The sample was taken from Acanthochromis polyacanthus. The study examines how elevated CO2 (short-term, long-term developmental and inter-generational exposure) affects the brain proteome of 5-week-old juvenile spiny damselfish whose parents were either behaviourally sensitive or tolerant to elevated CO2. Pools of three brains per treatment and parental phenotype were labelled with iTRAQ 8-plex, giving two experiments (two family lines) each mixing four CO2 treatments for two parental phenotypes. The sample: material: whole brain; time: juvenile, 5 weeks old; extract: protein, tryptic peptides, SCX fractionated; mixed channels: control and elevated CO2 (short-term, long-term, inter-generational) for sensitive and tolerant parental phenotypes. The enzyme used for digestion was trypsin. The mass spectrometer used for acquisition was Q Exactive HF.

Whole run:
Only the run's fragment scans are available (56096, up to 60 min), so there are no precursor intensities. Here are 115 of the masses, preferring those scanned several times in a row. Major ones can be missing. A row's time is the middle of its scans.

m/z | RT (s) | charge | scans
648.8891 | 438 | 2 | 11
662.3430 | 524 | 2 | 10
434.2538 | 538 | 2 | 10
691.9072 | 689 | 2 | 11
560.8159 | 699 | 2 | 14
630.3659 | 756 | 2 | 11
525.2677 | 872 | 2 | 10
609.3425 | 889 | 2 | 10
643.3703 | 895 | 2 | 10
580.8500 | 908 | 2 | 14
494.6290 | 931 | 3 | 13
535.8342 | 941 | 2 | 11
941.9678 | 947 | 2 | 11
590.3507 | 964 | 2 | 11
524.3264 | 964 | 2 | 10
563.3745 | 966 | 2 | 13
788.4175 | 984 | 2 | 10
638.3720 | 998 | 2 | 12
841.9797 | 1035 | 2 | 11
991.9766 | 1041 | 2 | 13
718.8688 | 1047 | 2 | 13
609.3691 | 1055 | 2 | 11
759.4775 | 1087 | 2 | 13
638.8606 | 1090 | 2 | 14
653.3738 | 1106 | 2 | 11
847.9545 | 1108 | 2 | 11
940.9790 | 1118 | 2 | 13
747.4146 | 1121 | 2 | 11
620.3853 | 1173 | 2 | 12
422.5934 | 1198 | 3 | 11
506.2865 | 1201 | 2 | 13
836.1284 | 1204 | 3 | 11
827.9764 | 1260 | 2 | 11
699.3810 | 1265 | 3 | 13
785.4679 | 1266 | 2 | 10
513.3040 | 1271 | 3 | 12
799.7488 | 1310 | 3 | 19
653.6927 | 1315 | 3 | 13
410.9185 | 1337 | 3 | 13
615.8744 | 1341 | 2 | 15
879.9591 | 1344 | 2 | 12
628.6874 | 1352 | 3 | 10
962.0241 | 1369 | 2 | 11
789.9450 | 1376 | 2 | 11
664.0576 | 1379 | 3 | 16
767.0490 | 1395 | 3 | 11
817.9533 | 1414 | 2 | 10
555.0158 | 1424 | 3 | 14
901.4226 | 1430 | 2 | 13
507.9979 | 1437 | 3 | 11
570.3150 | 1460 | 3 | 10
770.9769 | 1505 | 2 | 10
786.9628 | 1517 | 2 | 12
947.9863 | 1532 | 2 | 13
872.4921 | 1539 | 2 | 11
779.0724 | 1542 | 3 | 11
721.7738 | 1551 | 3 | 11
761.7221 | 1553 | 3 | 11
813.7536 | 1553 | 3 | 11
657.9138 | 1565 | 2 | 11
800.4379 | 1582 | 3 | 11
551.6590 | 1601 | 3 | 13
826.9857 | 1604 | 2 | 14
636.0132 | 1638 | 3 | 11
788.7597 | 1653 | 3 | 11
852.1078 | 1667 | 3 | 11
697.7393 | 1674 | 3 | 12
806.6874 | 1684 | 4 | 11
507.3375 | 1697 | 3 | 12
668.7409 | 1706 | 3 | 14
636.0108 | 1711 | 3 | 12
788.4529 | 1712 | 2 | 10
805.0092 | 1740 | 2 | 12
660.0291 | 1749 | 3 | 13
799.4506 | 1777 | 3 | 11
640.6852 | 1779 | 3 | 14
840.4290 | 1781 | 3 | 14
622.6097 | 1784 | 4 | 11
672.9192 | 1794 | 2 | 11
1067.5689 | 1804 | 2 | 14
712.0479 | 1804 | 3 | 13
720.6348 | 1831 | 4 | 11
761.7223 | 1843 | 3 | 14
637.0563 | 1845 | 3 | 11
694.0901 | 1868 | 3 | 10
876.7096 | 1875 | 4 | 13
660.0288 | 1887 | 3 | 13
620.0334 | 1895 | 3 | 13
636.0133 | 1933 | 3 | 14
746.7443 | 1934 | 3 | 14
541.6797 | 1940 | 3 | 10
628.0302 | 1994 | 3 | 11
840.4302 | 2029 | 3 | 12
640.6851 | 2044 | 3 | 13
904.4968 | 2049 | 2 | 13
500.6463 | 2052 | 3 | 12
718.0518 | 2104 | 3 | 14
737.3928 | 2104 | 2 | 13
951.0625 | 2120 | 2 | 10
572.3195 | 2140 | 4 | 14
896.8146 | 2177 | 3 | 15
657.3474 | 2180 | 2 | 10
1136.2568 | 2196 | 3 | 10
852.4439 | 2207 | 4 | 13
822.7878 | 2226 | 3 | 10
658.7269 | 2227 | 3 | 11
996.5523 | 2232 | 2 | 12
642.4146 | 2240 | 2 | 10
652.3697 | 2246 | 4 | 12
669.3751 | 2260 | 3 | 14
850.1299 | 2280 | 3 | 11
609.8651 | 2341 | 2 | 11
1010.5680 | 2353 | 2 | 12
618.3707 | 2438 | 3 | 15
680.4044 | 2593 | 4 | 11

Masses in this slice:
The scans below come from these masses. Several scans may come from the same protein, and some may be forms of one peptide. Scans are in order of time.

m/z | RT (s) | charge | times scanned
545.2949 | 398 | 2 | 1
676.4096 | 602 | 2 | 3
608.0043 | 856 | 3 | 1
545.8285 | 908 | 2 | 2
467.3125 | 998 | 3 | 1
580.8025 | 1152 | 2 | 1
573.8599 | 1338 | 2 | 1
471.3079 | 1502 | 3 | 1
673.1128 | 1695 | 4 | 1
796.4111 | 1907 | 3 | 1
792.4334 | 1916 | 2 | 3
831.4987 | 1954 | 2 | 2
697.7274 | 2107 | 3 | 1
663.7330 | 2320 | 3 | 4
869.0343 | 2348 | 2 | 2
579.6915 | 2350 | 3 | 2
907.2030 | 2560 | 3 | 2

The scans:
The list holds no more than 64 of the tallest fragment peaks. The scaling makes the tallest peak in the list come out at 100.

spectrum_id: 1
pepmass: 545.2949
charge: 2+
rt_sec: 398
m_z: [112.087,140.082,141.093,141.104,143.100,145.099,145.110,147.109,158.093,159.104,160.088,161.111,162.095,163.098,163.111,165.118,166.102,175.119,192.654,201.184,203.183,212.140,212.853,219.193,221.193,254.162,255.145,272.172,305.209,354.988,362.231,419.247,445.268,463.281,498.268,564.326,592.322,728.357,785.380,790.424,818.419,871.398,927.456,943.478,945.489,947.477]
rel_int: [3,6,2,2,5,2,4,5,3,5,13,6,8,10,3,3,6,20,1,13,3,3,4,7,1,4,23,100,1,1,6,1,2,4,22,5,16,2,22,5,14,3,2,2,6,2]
Fragment assignments: y1 = 175.119, y2 = 272.172, y4 = 498.268, y6 = 728.357, b1 = 362.231, b2 = 463.281, b3 = 592.322, b5 = 818.419, y1-NH3 = 158.093, y2-H2O = 254.162, y2-NH3 = 255.145, b2-H2O = 445.268, a3 = 564.326, a5 = 790.424, imm(R-NH3) = 112.087
Match: [iTRAQ8plex]-GTEPEPR - very strong, 98%
From: Thiosulfate sulfurtransferase (A0A3Q1EB91)

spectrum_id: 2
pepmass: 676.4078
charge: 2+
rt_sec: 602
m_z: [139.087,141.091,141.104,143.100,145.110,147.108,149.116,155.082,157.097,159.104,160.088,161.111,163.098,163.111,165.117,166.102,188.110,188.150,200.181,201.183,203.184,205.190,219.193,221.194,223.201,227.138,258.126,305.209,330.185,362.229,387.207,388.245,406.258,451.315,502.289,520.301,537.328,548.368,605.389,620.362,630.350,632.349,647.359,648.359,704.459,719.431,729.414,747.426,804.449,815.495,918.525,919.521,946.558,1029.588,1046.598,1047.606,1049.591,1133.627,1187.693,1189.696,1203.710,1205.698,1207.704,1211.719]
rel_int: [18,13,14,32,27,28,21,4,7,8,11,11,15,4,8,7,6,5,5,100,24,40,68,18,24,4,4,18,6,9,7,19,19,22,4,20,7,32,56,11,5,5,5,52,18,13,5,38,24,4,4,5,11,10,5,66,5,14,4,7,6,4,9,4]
Fragment assignments: y1 = 451.315, y2 = 548.368, y3 = 605.389, y4 = 704.459, y6 = 946.558, b1 = 406.258, b2 = 520.301, b3 = 648.359, b4 = 747.426, b5 = 804.449, y5-NH3 = 815.495, b2-H2O = 502.289, b3-H2O = 630.350, b4-H2O = 729.414, a3 = 620.362, a4 = 719.431, intact tag = 305.209
Match: [iTRAQ8plex]-TNQVGPK[iTRAQ8plex] - very strong, 99%
From: Thiosulfate sulfurtransferase (A0A3Q1EB91)

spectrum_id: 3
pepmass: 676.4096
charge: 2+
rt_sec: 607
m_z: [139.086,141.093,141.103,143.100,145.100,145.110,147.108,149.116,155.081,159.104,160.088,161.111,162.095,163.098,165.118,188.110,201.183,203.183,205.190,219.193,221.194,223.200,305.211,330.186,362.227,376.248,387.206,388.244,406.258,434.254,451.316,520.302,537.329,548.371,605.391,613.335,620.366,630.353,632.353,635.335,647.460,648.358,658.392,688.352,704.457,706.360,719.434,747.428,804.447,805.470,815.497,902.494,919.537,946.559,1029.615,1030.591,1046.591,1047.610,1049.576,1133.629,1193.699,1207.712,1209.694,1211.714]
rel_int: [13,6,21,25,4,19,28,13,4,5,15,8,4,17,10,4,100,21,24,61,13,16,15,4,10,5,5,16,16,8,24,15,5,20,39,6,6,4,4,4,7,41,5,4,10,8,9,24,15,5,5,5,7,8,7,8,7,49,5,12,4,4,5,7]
The same precursor as scan 2 and at about the same time. The peaks in common include scan 2's b3, b4, b5, y1, y2, y3, y4 and y6.
Fragment assignments: y1 = 451.316, y2 = 548.371, y3 = 605.391, y4 = 704.457, y6 = 946.559, b1 = 406.258, b2 = 520.302, b3 = 648.358, b4 = 747.428, b5 = 804.447, y5-NH3 = 815.497, b3-H2O = 630.353, a3 = 620.366, a4 = 719.434, intact tag = 305.211
Match: [iTRAQ8plex]-TNQVGPK[iTRAQ8plex] - very strong, 99%
From: Thiosulfate sulfurtransferase (A0A3Q1EB91)

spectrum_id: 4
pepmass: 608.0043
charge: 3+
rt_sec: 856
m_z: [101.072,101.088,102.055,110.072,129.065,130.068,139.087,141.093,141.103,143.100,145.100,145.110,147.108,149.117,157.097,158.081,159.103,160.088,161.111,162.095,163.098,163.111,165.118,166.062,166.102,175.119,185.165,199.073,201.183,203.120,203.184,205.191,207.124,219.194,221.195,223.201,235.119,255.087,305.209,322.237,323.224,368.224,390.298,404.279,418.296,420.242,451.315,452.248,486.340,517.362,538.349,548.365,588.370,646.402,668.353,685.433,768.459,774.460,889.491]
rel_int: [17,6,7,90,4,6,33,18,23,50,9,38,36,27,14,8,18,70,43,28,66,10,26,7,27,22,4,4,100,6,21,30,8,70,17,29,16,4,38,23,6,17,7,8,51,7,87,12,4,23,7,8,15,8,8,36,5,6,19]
Fragment assignments: y1 = 451.315, y2 = 588.370, y3 = 685.433, b1 = 418.296, b2 = 517.362, b3 = 646.402, b4 = 774.460, b5 = 889.491, y4-CH4SO = 768.459, a1 = 390.298, imm(Q) = 101.072, imm(E) = 102.055, imm(H) = 110.072, intact tag = 305.209
Match: [iTRAQ8plex]-IVEQDTM[Oxidation]PHK[iTRAQ8plex] - very strong, 99%
From: a variant or close relative of RNA helicase (A0A3Q1G0Z8)

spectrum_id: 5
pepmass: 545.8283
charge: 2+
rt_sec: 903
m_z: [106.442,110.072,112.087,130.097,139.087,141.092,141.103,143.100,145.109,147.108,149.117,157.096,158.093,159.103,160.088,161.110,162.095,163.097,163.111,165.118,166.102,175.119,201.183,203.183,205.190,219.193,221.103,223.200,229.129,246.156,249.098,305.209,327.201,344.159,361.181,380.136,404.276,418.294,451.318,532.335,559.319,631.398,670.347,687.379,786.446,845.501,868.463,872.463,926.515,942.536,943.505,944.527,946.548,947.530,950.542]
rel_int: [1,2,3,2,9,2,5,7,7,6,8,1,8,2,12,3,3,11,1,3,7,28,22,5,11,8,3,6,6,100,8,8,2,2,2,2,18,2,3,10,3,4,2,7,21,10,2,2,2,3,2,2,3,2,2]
Fragment assignments: y1 = 175.119, y2 = 246.156, y3 = 361.181, y5 = 559.319, y6 = 687.379, b1 = 404.276, b2 = 532.335, b3 = 631.398, b5 = 845.501, y1-NH3 = 158.093, y2-NH3 = 229.129, y3-NH3 = 344.159, y6-NH3 = 670.347, int. QVV = 327.201, imm(R-NH3) = 112.087
Match: [iTRAQ8plex]-VQVVDAR - very strong, 99%
From: Thiosulfate sulfurtransferase (A0A3Q1EB91)

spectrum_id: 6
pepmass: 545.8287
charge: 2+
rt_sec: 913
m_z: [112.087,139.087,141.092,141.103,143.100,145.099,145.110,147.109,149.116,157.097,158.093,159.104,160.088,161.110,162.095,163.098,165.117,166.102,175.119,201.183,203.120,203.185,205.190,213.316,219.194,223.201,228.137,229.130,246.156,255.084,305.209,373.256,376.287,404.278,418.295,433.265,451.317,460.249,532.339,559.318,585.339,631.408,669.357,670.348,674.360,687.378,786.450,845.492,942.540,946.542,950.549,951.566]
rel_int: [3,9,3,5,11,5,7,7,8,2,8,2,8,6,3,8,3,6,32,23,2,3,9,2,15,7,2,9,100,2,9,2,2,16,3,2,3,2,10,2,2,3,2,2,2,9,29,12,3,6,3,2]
The same precursor as scan 5 and at about the same time. Recurring here: that scan's b1, b2, b3, b5, y1, y2, y5 and y6.
Fragment assignments: y1 = 175.119, y2 = 246.156, y4 = 460.249, y5 = 559.318, y6 = 687.378, b1 = 404.278, b2 = 532.339, b3 = 631.408, b5 = 845.492, y1-NH3 = 158.093, y2-NH3 = 229.130, y6-H2O = 669.357, y6-NH3 = 670.348, a1 = 376.287, imm(R-NH3) = 112.087
Match: [iTRAQ8plex]-VQVVDAR - very strong, 99%
From: Thiosulfate sulfurtransferase (A0A3Q1EB91)

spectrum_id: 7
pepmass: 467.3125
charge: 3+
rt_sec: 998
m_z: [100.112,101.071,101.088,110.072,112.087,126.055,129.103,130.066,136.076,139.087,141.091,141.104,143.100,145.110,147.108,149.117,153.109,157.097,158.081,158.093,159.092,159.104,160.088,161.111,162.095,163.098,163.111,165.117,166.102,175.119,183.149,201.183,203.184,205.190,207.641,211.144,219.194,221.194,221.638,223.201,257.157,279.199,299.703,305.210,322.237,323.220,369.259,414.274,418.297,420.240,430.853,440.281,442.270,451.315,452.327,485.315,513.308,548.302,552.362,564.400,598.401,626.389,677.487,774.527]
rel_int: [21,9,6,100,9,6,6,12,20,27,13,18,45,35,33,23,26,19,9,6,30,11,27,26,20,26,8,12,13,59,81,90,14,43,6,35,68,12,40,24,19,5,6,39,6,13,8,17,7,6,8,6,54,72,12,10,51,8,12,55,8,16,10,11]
Fragment assignments: y1 = 451.315, y2 = 564.400, y3 = 677.487, y4 = 774.527, b1 = 442.270, b1^2 = 221.638, b2 = 513.308, b2^2 = 257.157, b3 = 626.389, a1 = 414.274, a2 = 485.315, a3 = 598.401, imm(H) = 110.072, intact tag = 305.210
Match: [iTRAQ8plex]-HAIPIIK[iTRAQ8plex] - strong, 95%
From: RNA helicase (A0A3Q1G0Z8)

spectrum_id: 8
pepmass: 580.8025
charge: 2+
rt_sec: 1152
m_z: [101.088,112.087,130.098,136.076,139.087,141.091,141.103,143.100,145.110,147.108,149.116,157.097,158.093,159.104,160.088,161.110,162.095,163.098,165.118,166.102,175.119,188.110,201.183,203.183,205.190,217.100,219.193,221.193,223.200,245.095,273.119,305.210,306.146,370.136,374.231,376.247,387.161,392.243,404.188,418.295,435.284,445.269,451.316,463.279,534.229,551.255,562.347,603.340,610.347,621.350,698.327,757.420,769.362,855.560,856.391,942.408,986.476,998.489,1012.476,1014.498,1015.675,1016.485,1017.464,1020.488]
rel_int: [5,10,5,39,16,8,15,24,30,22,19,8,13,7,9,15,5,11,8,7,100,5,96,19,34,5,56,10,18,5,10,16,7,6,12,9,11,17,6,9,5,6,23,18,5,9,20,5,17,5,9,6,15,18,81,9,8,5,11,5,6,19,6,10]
Fragment assignments: y1 = 175.119, y3 = 404.188, y4 = 551.255, y5 = 698.327, y6 = 769.362, b1 = 392.243, b2 = 463.279, b3 = 610.347, b4 = 757.420, b6 = 986.476, y1-NH3 = 158.093, y2-NH3 = 273.119, y3-NH3 = 387.161, y4-NH3 = 534.229, b2-H2O = 445.269, a2 = 435.284, imm(R-NH3) = 112.087, intact tag = 305.210
Match: [iTRAQ8plex]-SAFFNDR - very strong, 99%
From: RNA helicase (A0A3Q1G0Z8)

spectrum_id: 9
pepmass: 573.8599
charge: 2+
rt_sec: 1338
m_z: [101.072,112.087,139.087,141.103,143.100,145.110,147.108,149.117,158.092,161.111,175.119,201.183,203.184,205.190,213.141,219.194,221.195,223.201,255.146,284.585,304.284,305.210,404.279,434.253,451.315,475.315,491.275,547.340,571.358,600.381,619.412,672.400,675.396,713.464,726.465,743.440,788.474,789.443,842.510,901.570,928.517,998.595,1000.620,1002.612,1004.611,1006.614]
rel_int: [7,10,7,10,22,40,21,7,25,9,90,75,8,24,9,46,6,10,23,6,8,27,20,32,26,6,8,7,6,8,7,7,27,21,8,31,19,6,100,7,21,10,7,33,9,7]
Fragment assignments: y1 = 175.119, y5 = 600.381, y6 = 713.464, b1 = 434.253, b2 = 547.340, b3 = 675.396, b4 = 788.474, b5 = 901.570, y1-NH3 = 158.092, imm(Q) = 101.072, imm(R-NH3) = 112.087, intact tag = 305.210
Match: [iTRAQ8plex]-EIQILAR - very strong, 99%
From: RNA helicase (A0A3Q1G0Z8)

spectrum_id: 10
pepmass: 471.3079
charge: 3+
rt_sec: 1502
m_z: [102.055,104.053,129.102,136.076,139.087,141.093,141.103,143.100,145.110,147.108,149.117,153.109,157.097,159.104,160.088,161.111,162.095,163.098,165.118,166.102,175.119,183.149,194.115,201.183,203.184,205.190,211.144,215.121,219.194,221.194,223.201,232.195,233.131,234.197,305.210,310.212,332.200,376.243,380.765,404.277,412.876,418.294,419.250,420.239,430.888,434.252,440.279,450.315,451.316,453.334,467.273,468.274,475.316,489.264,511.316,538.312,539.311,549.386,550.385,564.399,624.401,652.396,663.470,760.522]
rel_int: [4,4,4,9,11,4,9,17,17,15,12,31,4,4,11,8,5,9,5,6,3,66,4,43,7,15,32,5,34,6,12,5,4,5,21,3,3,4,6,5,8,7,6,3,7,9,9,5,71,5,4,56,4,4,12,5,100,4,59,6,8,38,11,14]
Fragment assignments: y1 = 451.316, y2 = 550.385, y3 = 663.470, y4 = 760.522, y4^2 = 380.765, b1 = 468.274, b2 = 539.311, b3 = 652.396, a1 = 440.279, a2 = 511.316, a3 = 624.401, int. IP-CO = 183.149, int. IP = 211.144, int. PIV = 310.212, imm(Y) = 136.076, intact tag = 305.210
Match: [iTRAQ8plex]-YAIPIVK[iTRAQ8plex] - very strong, 99%
From: a variant or close relative of RNA helicase (A0A3Q1G0Z8)

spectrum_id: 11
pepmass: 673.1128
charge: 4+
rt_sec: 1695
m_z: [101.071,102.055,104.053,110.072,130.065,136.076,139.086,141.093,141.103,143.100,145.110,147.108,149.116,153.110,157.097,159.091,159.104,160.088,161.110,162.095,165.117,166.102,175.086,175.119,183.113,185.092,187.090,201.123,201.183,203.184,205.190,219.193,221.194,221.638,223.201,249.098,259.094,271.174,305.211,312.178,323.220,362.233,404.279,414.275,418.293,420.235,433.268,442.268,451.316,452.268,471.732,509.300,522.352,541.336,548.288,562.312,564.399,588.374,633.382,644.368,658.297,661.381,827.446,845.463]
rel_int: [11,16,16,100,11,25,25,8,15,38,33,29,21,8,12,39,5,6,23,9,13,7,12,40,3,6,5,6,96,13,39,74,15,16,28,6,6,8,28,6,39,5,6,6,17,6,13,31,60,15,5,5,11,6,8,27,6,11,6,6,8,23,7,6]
Fragment assignments: y1 = 451.316, y2 = 588.374, b1 = 433.268, b2 = 562.312, b3 = 661.381, b5 = 845.463, b5-H2O = 827.446, a3 = 633.382, imm(Q) = 101.071, imm(E) = 102.055, imm(H) = 110.072, imm(Y) = 136.076, imm(W) = 159.091, intact tag = 305.211
Match: [iTRAQ8plex]-QEVPSWLESLAYEHQHK[iTRAQ8plex] - strong, 90%
From: RNA helicase (A0A3Q1G0Z8)

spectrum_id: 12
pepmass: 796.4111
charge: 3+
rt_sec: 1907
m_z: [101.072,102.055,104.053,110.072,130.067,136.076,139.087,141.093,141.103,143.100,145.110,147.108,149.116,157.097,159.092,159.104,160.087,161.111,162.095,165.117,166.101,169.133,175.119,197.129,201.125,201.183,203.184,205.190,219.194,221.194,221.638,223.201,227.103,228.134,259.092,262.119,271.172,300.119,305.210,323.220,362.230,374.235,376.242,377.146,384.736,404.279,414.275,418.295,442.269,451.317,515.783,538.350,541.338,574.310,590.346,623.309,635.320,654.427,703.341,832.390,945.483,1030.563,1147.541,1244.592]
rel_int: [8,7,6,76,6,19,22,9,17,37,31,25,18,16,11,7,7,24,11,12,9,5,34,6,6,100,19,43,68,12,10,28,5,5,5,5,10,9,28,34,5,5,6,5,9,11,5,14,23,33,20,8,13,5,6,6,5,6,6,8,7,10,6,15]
Fragment assignments: y1 = 175.119, y4 = 574.310, y5 = 703.341, y6 = 832.390, y7 = 945.483, y9 = 1147.541, y10 = 1244.592, b1 = 442.269, b1^2 = 221.638, b2 = 541.338, b2^2 = 271.172, b3 = 654.427, b4^2 = 384.736, b6 = 1030.563, b6^2 = 515.783, a1 = 414.275, int. PSD = 300.119, int. NFD = 377.146, imm(E) = 102.055, imm(H) = 110.072, imm(Y) = 136.076, intact tag = 305.210
Match: [iTRAQ8plex]-HVINFDLPSDIEEYVHR - very strong, 99%
From: RNA helicase (A0A3Q1G0Z8)

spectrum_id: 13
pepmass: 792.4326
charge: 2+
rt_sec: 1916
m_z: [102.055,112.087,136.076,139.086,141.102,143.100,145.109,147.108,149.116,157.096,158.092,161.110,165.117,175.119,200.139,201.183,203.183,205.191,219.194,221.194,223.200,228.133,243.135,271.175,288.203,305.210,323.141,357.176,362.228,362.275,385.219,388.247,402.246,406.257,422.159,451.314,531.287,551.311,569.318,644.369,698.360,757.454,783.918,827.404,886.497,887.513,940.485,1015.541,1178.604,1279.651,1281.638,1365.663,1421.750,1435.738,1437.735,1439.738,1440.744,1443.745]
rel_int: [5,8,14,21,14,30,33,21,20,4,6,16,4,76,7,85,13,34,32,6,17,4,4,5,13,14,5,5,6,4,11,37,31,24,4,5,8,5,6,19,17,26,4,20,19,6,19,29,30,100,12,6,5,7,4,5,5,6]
Fragment assignments: y1 = 175.119, y2 = 288.203, y3 = 402.246, y4 = 531.287, y5 = 644.369, y6 = 757.454, y7 = 886.497, y8 = 1015.541, y9 = 1178.604, b1 = 406.257, b2 = 569.318, b3 = 698.360, b4 = 827.404, b5 = 940.485, y1-NH3 = 158.092, y2-NH3 = 271.175, y3-NH3 = 385.219, b2-H2O = 551.311, b8-NH3 = 1279.651, p-NH3^2 = 783.918, int. NI-CO = 200.139, int. NI = 228.133, int. EI = 243.135, int. LEN = 357.176, imm(E) = 102.055, imm(R-NH3) = 112.087, imm(Y) = 136.076, intact tag = 305.210
Match: [iTRAQ8plex]-TYEEILENIR - very strong, 99%
From: Thiosulfate sulfurtransferase (A0A3Q1EB91)

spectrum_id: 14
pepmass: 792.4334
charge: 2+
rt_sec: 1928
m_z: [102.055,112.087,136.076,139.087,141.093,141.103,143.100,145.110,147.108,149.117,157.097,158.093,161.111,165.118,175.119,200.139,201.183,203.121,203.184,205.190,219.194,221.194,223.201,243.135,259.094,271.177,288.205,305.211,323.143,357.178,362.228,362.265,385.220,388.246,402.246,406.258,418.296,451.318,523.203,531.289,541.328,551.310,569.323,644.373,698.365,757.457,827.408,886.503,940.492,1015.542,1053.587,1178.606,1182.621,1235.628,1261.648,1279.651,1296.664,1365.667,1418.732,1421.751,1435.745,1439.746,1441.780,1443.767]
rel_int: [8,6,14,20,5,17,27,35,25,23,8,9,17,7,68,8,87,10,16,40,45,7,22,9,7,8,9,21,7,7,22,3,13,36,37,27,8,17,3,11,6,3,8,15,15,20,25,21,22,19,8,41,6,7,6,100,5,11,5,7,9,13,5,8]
The same precursor as scan 13 and at about the same time. Shared peaks include that scan's y2, y3, y4, y5, y6, y7, y8 and y9.
Fragment assignments: y1 = 175.119, y2 = 288.205, y3 = 402.246, y4 = 531.289, y5 = 644.373, y6 = 757.457, y7 = 886.503, y8 = 1015.542, y9 = 1178.606, b1 = 406.258, b2 = 569.323, b3 = 698.365, b4 = 827.408, b5 = 940.492, b7 = 1182.621, b8 = 1296.664, y1-NH3 = 158.093, y2-NH3 = 271.177, y3-NH3 = 385.220, b2-H2O = 551.310, a2 = 541.328, int. EI = 243.135, int. EE = 259.094, int. LEN = 357.178, imm(E) = 102.055, imm(R-NH3) = 112.087, imm(Y) = 136.076, intact tag = 305.211
Match: [iTRAQ8plex]-TYEEILENIR - very strong, 99%
From: Thiosulfate sulfurtransferase (A0A3Q1EB91)

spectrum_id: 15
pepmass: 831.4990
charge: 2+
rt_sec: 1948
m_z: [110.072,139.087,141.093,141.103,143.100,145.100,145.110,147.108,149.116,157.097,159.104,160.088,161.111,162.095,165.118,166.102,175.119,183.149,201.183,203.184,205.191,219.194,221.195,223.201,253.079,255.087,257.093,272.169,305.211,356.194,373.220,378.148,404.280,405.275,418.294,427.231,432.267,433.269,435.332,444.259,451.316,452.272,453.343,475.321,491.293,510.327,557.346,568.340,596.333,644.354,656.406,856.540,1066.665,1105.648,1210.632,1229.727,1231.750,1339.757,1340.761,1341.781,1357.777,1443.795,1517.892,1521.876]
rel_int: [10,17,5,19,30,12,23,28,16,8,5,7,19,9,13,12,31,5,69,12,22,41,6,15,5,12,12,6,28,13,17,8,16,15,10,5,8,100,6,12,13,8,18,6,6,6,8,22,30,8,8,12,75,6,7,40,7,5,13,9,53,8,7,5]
Fragment assignments: y1 = 175.119, y3 = 373.220, y4 = 444.259, y5 = 557.346, y6 = 656.406, y8 = 856.540, y10 = 1066.665, y11 = 1229.727, b1 = 433.269, b2 = 596.333, b7 = 1105.648, y3-NH3 = 356.194, y4-NH3 = 427.231, a1 = 405.275, a2 = 568.340, int. PISLV = 510.327, intact tag = 305.211
Match: [iTRAQ8plex]-QYPISLVLAPTR - very strong, 99%
From: RNA helicase (A0A3Q1G0Z8)

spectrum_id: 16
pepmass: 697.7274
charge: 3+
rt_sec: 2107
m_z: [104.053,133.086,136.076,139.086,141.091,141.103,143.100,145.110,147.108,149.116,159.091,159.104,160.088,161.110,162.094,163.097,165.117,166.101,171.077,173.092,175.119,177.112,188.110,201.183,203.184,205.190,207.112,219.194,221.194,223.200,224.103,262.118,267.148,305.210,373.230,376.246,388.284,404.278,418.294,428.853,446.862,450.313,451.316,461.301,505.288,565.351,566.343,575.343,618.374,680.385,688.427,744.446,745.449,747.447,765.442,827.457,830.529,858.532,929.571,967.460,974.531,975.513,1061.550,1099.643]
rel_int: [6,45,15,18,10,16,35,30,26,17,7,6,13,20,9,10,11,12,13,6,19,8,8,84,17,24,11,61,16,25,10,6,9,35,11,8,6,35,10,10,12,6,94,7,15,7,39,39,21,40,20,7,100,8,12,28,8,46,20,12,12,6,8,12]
Fragment assignments: y1 = 451.316, y2 = 566.343, y3 = 680.385, y4 = 827.457, y6 = 1061.550, b1 = 404.278, b2 = 461.301, b3 = 575.343, b4 = 688.427, b5 = 745.449, b6 = 858.532, b7 = 929.571, b9-H2O = 1099.643, intact tag = 305.210
Match: [iTRAQ8plex]-VGNLGLATSFFNDK[iTRAQ8plex] - very strong, 99%
From: RNA helicase (A0A3Q1G0Z8)

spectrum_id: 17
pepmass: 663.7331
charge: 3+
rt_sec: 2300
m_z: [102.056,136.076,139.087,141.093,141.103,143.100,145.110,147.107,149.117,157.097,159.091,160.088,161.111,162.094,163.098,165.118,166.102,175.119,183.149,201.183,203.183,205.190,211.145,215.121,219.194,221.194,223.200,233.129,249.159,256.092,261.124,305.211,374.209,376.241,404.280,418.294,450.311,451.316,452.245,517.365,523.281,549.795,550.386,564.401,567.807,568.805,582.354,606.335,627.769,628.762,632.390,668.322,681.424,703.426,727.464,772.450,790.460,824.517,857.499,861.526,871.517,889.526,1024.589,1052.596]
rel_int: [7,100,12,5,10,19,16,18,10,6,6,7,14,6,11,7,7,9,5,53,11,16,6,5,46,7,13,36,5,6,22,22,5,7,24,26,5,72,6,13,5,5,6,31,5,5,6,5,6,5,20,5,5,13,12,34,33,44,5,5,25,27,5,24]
Fragment assignments: y1 = 451.316, y2 = 564.401, y3 = 727.464, y4 = 824.517, b1 = 404.280, b2 = 517.365, b3 = 632.390, b4 = 703.426, b5 = 790.460, b6 = 889.526, b7 = 1052.596, b5-H2O = 772.450, b6-H2O = 871.517, a6 = 861.526, a7 = 1024.589, int. LP-CO = 183.149, int. LP = 211.145, int. PY-CO = 233.129, int. PY = 261.124, int. YLP = 374.209, imm(Y) = 136.076, intact tag = 305.211
Match: [iTRAQ8plex]-VLDASVYLPYLK[iTRAQ8plex] - very strong, 99%
From: Thiosulfate sulfurtransferase (A0A3Q1EB91)

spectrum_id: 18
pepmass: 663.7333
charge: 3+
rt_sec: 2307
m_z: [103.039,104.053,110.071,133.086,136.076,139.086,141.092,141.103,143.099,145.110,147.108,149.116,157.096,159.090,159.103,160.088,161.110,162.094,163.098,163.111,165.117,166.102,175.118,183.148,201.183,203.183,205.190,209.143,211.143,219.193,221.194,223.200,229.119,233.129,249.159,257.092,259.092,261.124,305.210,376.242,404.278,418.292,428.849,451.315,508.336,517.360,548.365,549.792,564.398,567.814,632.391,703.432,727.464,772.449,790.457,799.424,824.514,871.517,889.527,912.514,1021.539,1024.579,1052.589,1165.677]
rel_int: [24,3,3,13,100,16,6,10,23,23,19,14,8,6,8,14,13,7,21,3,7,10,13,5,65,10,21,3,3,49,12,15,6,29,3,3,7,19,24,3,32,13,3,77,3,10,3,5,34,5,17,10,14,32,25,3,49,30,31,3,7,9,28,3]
Same precursor as scan 17 and at about the same time. The peaks in common include scan 17's b4, b5, b6, b7, y1, y2, y3 and y4.
Fragment assignments: y1 = 451.315, y2 = 564.398, y3 = 727.464, y4 = 824.514, b1 = 404.278, b2 = 517.360, b3 = 632.391, b4 = 703.432, b5 = 790.457, b6 = 889.527, b7 = 1052.589, b8 = 1165.677, b5-H2O = 772.449, b6-H2O = 871.517, int. LP-CO = 183.148, int. LP = 211.143, int. LD = 229.119, int. PY-CO = 233.129, int. PY = 261.124, imm(Y) = 136.076, intact tag = 305.210
Match: [iTRAQ8plex]-VLDASVYLPYLK[iTRAQ8plex] - very strong, 99%
From: Thiosulfate sulfurtransferase (A0A3Q1EB91)

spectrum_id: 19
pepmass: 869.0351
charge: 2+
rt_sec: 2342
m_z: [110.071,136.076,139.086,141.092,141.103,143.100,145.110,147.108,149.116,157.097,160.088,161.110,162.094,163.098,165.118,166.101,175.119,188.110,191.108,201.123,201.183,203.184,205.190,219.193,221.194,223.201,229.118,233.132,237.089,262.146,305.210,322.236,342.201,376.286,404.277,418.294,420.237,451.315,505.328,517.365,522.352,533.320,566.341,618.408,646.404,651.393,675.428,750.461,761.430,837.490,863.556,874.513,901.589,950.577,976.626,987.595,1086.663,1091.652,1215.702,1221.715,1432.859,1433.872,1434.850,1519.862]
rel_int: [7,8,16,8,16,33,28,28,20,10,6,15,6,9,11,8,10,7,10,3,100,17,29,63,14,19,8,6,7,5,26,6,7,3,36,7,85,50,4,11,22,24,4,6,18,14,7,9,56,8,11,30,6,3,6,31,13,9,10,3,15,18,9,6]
Fragment assignments: y1 = 451.315, y2 = 522.352, y3 = 651.393, y4 = 750.461, y6 = 976.626, y7 = 1091.652, b1 = 420.237, b2 = 533.320, b3 = 646.404, b4 = 761.430, b5 = 874.513, b6 = 987.595, b7 = 1086.663, b8 = 1215.702, a2 = 505.328, a3 = 618.408, int. LLD = 342.201, intact tag = 305.210
Match: [iTRAQ8plex]-DLLDILVEAK[iTRAQ8plex] - very strong, 99%
From: RNA helicase (A0A3Q1G0Z8)

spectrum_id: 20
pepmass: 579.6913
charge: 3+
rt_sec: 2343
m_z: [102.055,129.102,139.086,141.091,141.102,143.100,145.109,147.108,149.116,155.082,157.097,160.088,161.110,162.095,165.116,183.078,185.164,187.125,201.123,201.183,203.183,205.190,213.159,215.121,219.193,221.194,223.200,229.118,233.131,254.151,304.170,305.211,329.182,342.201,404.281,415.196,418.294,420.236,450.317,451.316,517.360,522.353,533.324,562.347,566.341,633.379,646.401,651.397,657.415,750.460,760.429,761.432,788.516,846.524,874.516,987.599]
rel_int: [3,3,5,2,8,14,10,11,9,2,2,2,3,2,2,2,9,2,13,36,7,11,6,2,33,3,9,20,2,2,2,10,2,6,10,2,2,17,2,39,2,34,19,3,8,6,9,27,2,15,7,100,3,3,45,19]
The same neutral mass as scan 19, at another charge and at about the same time. The peaks in common include scan 19's b3, b4, b5, b6, y1, y2, y3 and y4.
Fragment assignments: y1 = 451.316, y2 = 522.353, y3 = 651.397, y4 = 750.460, b1 = 420.236, b2 = 533.324, b3 = 646.401, b4 = 761.432, b5 = 874.516, b6 = 987.599, y3-H2O = 633.379, y5-NH3 = 846.524, int. LV-CO = 185.164, int. LD-CO = 201.123, int. LV = 213.159, int. LD = 229.118, int. LLD = 342.201, imm(E) = 102.055, intact tag = 305.211
Match: [iTRAQ8plex]-DLLDILVEAK[iTRAQ8plex] - very strong, 99%
From: RNA helicase (A0A3Q1G0Z8)

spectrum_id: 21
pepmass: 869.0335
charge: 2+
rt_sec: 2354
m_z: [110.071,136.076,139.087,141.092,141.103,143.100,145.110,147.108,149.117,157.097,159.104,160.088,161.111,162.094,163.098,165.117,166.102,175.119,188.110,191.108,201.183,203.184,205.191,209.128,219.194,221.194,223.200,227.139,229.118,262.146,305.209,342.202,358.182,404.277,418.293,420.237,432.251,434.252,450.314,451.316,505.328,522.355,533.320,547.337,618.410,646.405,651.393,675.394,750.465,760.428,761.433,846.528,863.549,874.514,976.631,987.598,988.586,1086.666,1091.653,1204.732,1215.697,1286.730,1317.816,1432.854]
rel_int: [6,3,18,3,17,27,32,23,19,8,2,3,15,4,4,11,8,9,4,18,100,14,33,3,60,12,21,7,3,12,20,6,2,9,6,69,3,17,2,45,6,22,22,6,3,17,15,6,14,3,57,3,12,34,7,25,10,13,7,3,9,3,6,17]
Same neutral mass as scan 20, at another charge and at about the same time. Recurring here: scan 20's b3, b4, b5, b6, y1, y2, y3 and y4.
Fragment assignments: y1 = 451.316, y2 = 522.355, y3 = 651.393, y4 = 750.465, y5 = 863.549, y6 = 976.631, y7 = 1091.653, y8 = 1204.732, y9 = 1317.816, b1 = 420.237, b2 = 533.320, b3 = 646.405, b4 = 761.433, b5 = 874.514, b6 = 987.598, b7 = 1086.666, b8 = 1215.697, b9 = 1286.730, y5-NH3 = 846.528, a2 = 505.328, a3 = 618.410, int. LLD = 342.202, intact tag = 305.209
Match: [iTRAQ8plex]-DLLDILVEAK[iTRAQ8plex] - very strong, 99%
From: RNA helicase (A0A3Q1G0Z8)

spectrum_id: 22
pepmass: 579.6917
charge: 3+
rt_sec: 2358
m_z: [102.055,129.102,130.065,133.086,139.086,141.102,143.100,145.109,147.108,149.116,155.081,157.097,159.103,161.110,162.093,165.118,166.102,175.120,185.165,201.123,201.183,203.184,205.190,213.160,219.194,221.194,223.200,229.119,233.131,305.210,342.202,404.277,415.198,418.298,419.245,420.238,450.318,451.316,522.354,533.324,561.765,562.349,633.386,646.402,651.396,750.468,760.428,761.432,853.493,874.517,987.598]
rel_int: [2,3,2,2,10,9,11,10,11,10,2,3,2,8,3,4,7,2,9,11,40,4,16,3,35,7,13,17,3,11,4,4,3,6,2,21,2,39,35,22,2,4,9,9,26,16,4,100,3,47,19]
Same neutral mass as scan 21, at another charge and at about the same time. The peaks in common include scan 21's b3, b4, b5, b6, y1, y2, y3 and y4.
Fragment assignments: y1 = 451.316, y2 = 522.354, y3 = 651.396, y4 = 750.468, b1 = 420.238, b2 = 533.324, b3 = 646.402, b4 = 761.432, b5 = 874.517, b6 = 987.598, y3-H2O = 633.386, int. LV-CO = 185.165, int. LD-CO = 201.123, int. LV = 213.160, int. LD = 229.119, int. LLD = 342.202, imm(E) = 102.055, intact tag = 305.210
Match: [iTRAQ8plex]-DLLDILVEAK[iTRAQ8plex] - very strong, 99%
From: RNA helicase (A0A3Q1G0Z8)

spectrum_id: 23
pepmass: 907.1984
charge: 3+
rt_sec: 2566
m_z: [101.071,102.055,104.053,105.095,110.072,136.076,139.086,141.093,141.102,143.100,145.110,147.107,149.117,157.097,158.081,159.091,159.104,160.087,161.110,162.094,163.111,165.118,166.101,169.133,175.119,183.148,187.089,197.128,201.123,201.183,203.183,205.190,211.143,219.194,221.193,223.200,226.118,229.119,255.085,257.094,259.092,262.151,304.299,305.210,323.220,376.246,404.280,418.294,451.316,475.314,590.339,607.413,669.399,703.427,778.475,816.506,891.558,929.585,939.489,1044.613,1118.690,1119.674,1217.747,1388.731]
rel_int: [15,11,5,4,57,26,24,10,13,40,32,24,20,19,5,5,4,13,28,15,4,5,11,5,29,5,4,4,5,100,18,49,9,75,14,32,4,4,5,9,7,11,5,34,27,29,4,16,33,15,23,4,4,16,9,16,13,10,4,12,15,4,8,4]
Fragment assignments: none
Match: none found

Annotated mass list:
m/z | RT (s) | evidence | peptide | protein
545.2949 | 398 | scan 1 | [iTRAQ8plex]-GTEPEPR | Thiosulfate sulfurtransferase (A0A3Q1EB91)
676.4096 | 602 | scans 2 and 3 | [iTRAQ8plex]-TNQVGPK[iTRAQ8plex] | Thiosulfate sulfurtransferase (A0A3Q1EB91)
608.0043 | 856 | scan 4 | [iTRAQ8plex]-IVEQDTM[Oxidation]PHK[iTRAQ8plex] | a variant or close relative of RNA helicase (A0A3Q1G0Z8)
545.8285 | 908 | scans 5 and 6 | [iTRAQ8plex]-VQVVDAR | Thiosulfate sulfurtransferase (A0A3Q1EB91)
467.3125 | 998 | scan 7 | [iTRAQ8plex]-HAIPIIK[iTRAQ8plex] | RNA helicase (A0A3Q1G0Z8)
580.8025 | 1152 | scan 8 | [iTRAQ8plex]-SAFFNDR | RNA helicase (A0A3Q1G0Z8)
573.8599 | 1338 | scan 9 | [iTRAQ8plex]-EIQILAR | RNA helicase (A0A3Q1G0Z8)
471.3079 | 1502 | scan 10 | [iTRAQ8plex]-YAIPIVK[iTRAQ8plex] | a variant or close relative of RNA helicase (A0A3Q1G0Z8)
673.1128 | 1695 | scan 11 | [iTRAQ8plex]-QEVPSWLESLAYEHQHK[iTRAQ8plex] | RNA helicase (A0A3Q1G0Z8)
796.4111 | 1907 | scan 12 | [iTRAQ8plex]-HVINFDLPSDIEEYVHR | RNA helicase (A0A3Q1G0Z8)
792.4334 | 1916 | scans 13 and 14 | [iTRAQ8plex]-TYEEILENIR | Thiosulfate sulfurtransferase (A0A3Q1EB91)
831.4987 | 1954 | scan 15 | [iTRAQ8plex]-QYPISLVLAPTR | RNA helicase (A0A3Q1G0Z8)
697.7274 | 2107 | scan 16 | [iTRAQ8plex]-VGNLGLATSFFNDK[iTRAQ8plex] | RNA helicase (A0A3Q1G0Z8)
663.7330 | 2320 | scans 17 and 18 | [iTRAQ8plex]-VLDASVYLPYLK[iTRAQ8plex] | Thiosulfate sulfurtransferase (A0A3Q1EB91)
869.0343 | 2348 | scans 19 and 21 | [iTRAQ8plex]-DLLDILVEAK[iTRAQ8plex] | RNA helicase (A0A3Q1G0Z8)
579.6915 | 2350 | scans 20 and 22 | [iTRAQ8plex]-DLLDILVEAK[iTRAQ8plex] | RNA helicase (A0A3Q1G0Z8)
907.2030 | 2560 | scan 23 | unknown | -

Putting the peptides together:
- Scans 1, 2, 3, 5, 6, 13, 14, 17 and 18: 5 peptides of Thiosulfate sulfurtransferase (A0A3Q1EB91). These scans cover residues 20-26, 29-40, 165-174, 178-184 and 191-197 of its 383 residues.
- Scans 4, 7, 8, 9, 10, 11, 12, 15, 16, 19, 20, 21 and 22: 10 peptides of RNA helicase (A0A3Q1G0Z8) or of its close relatives.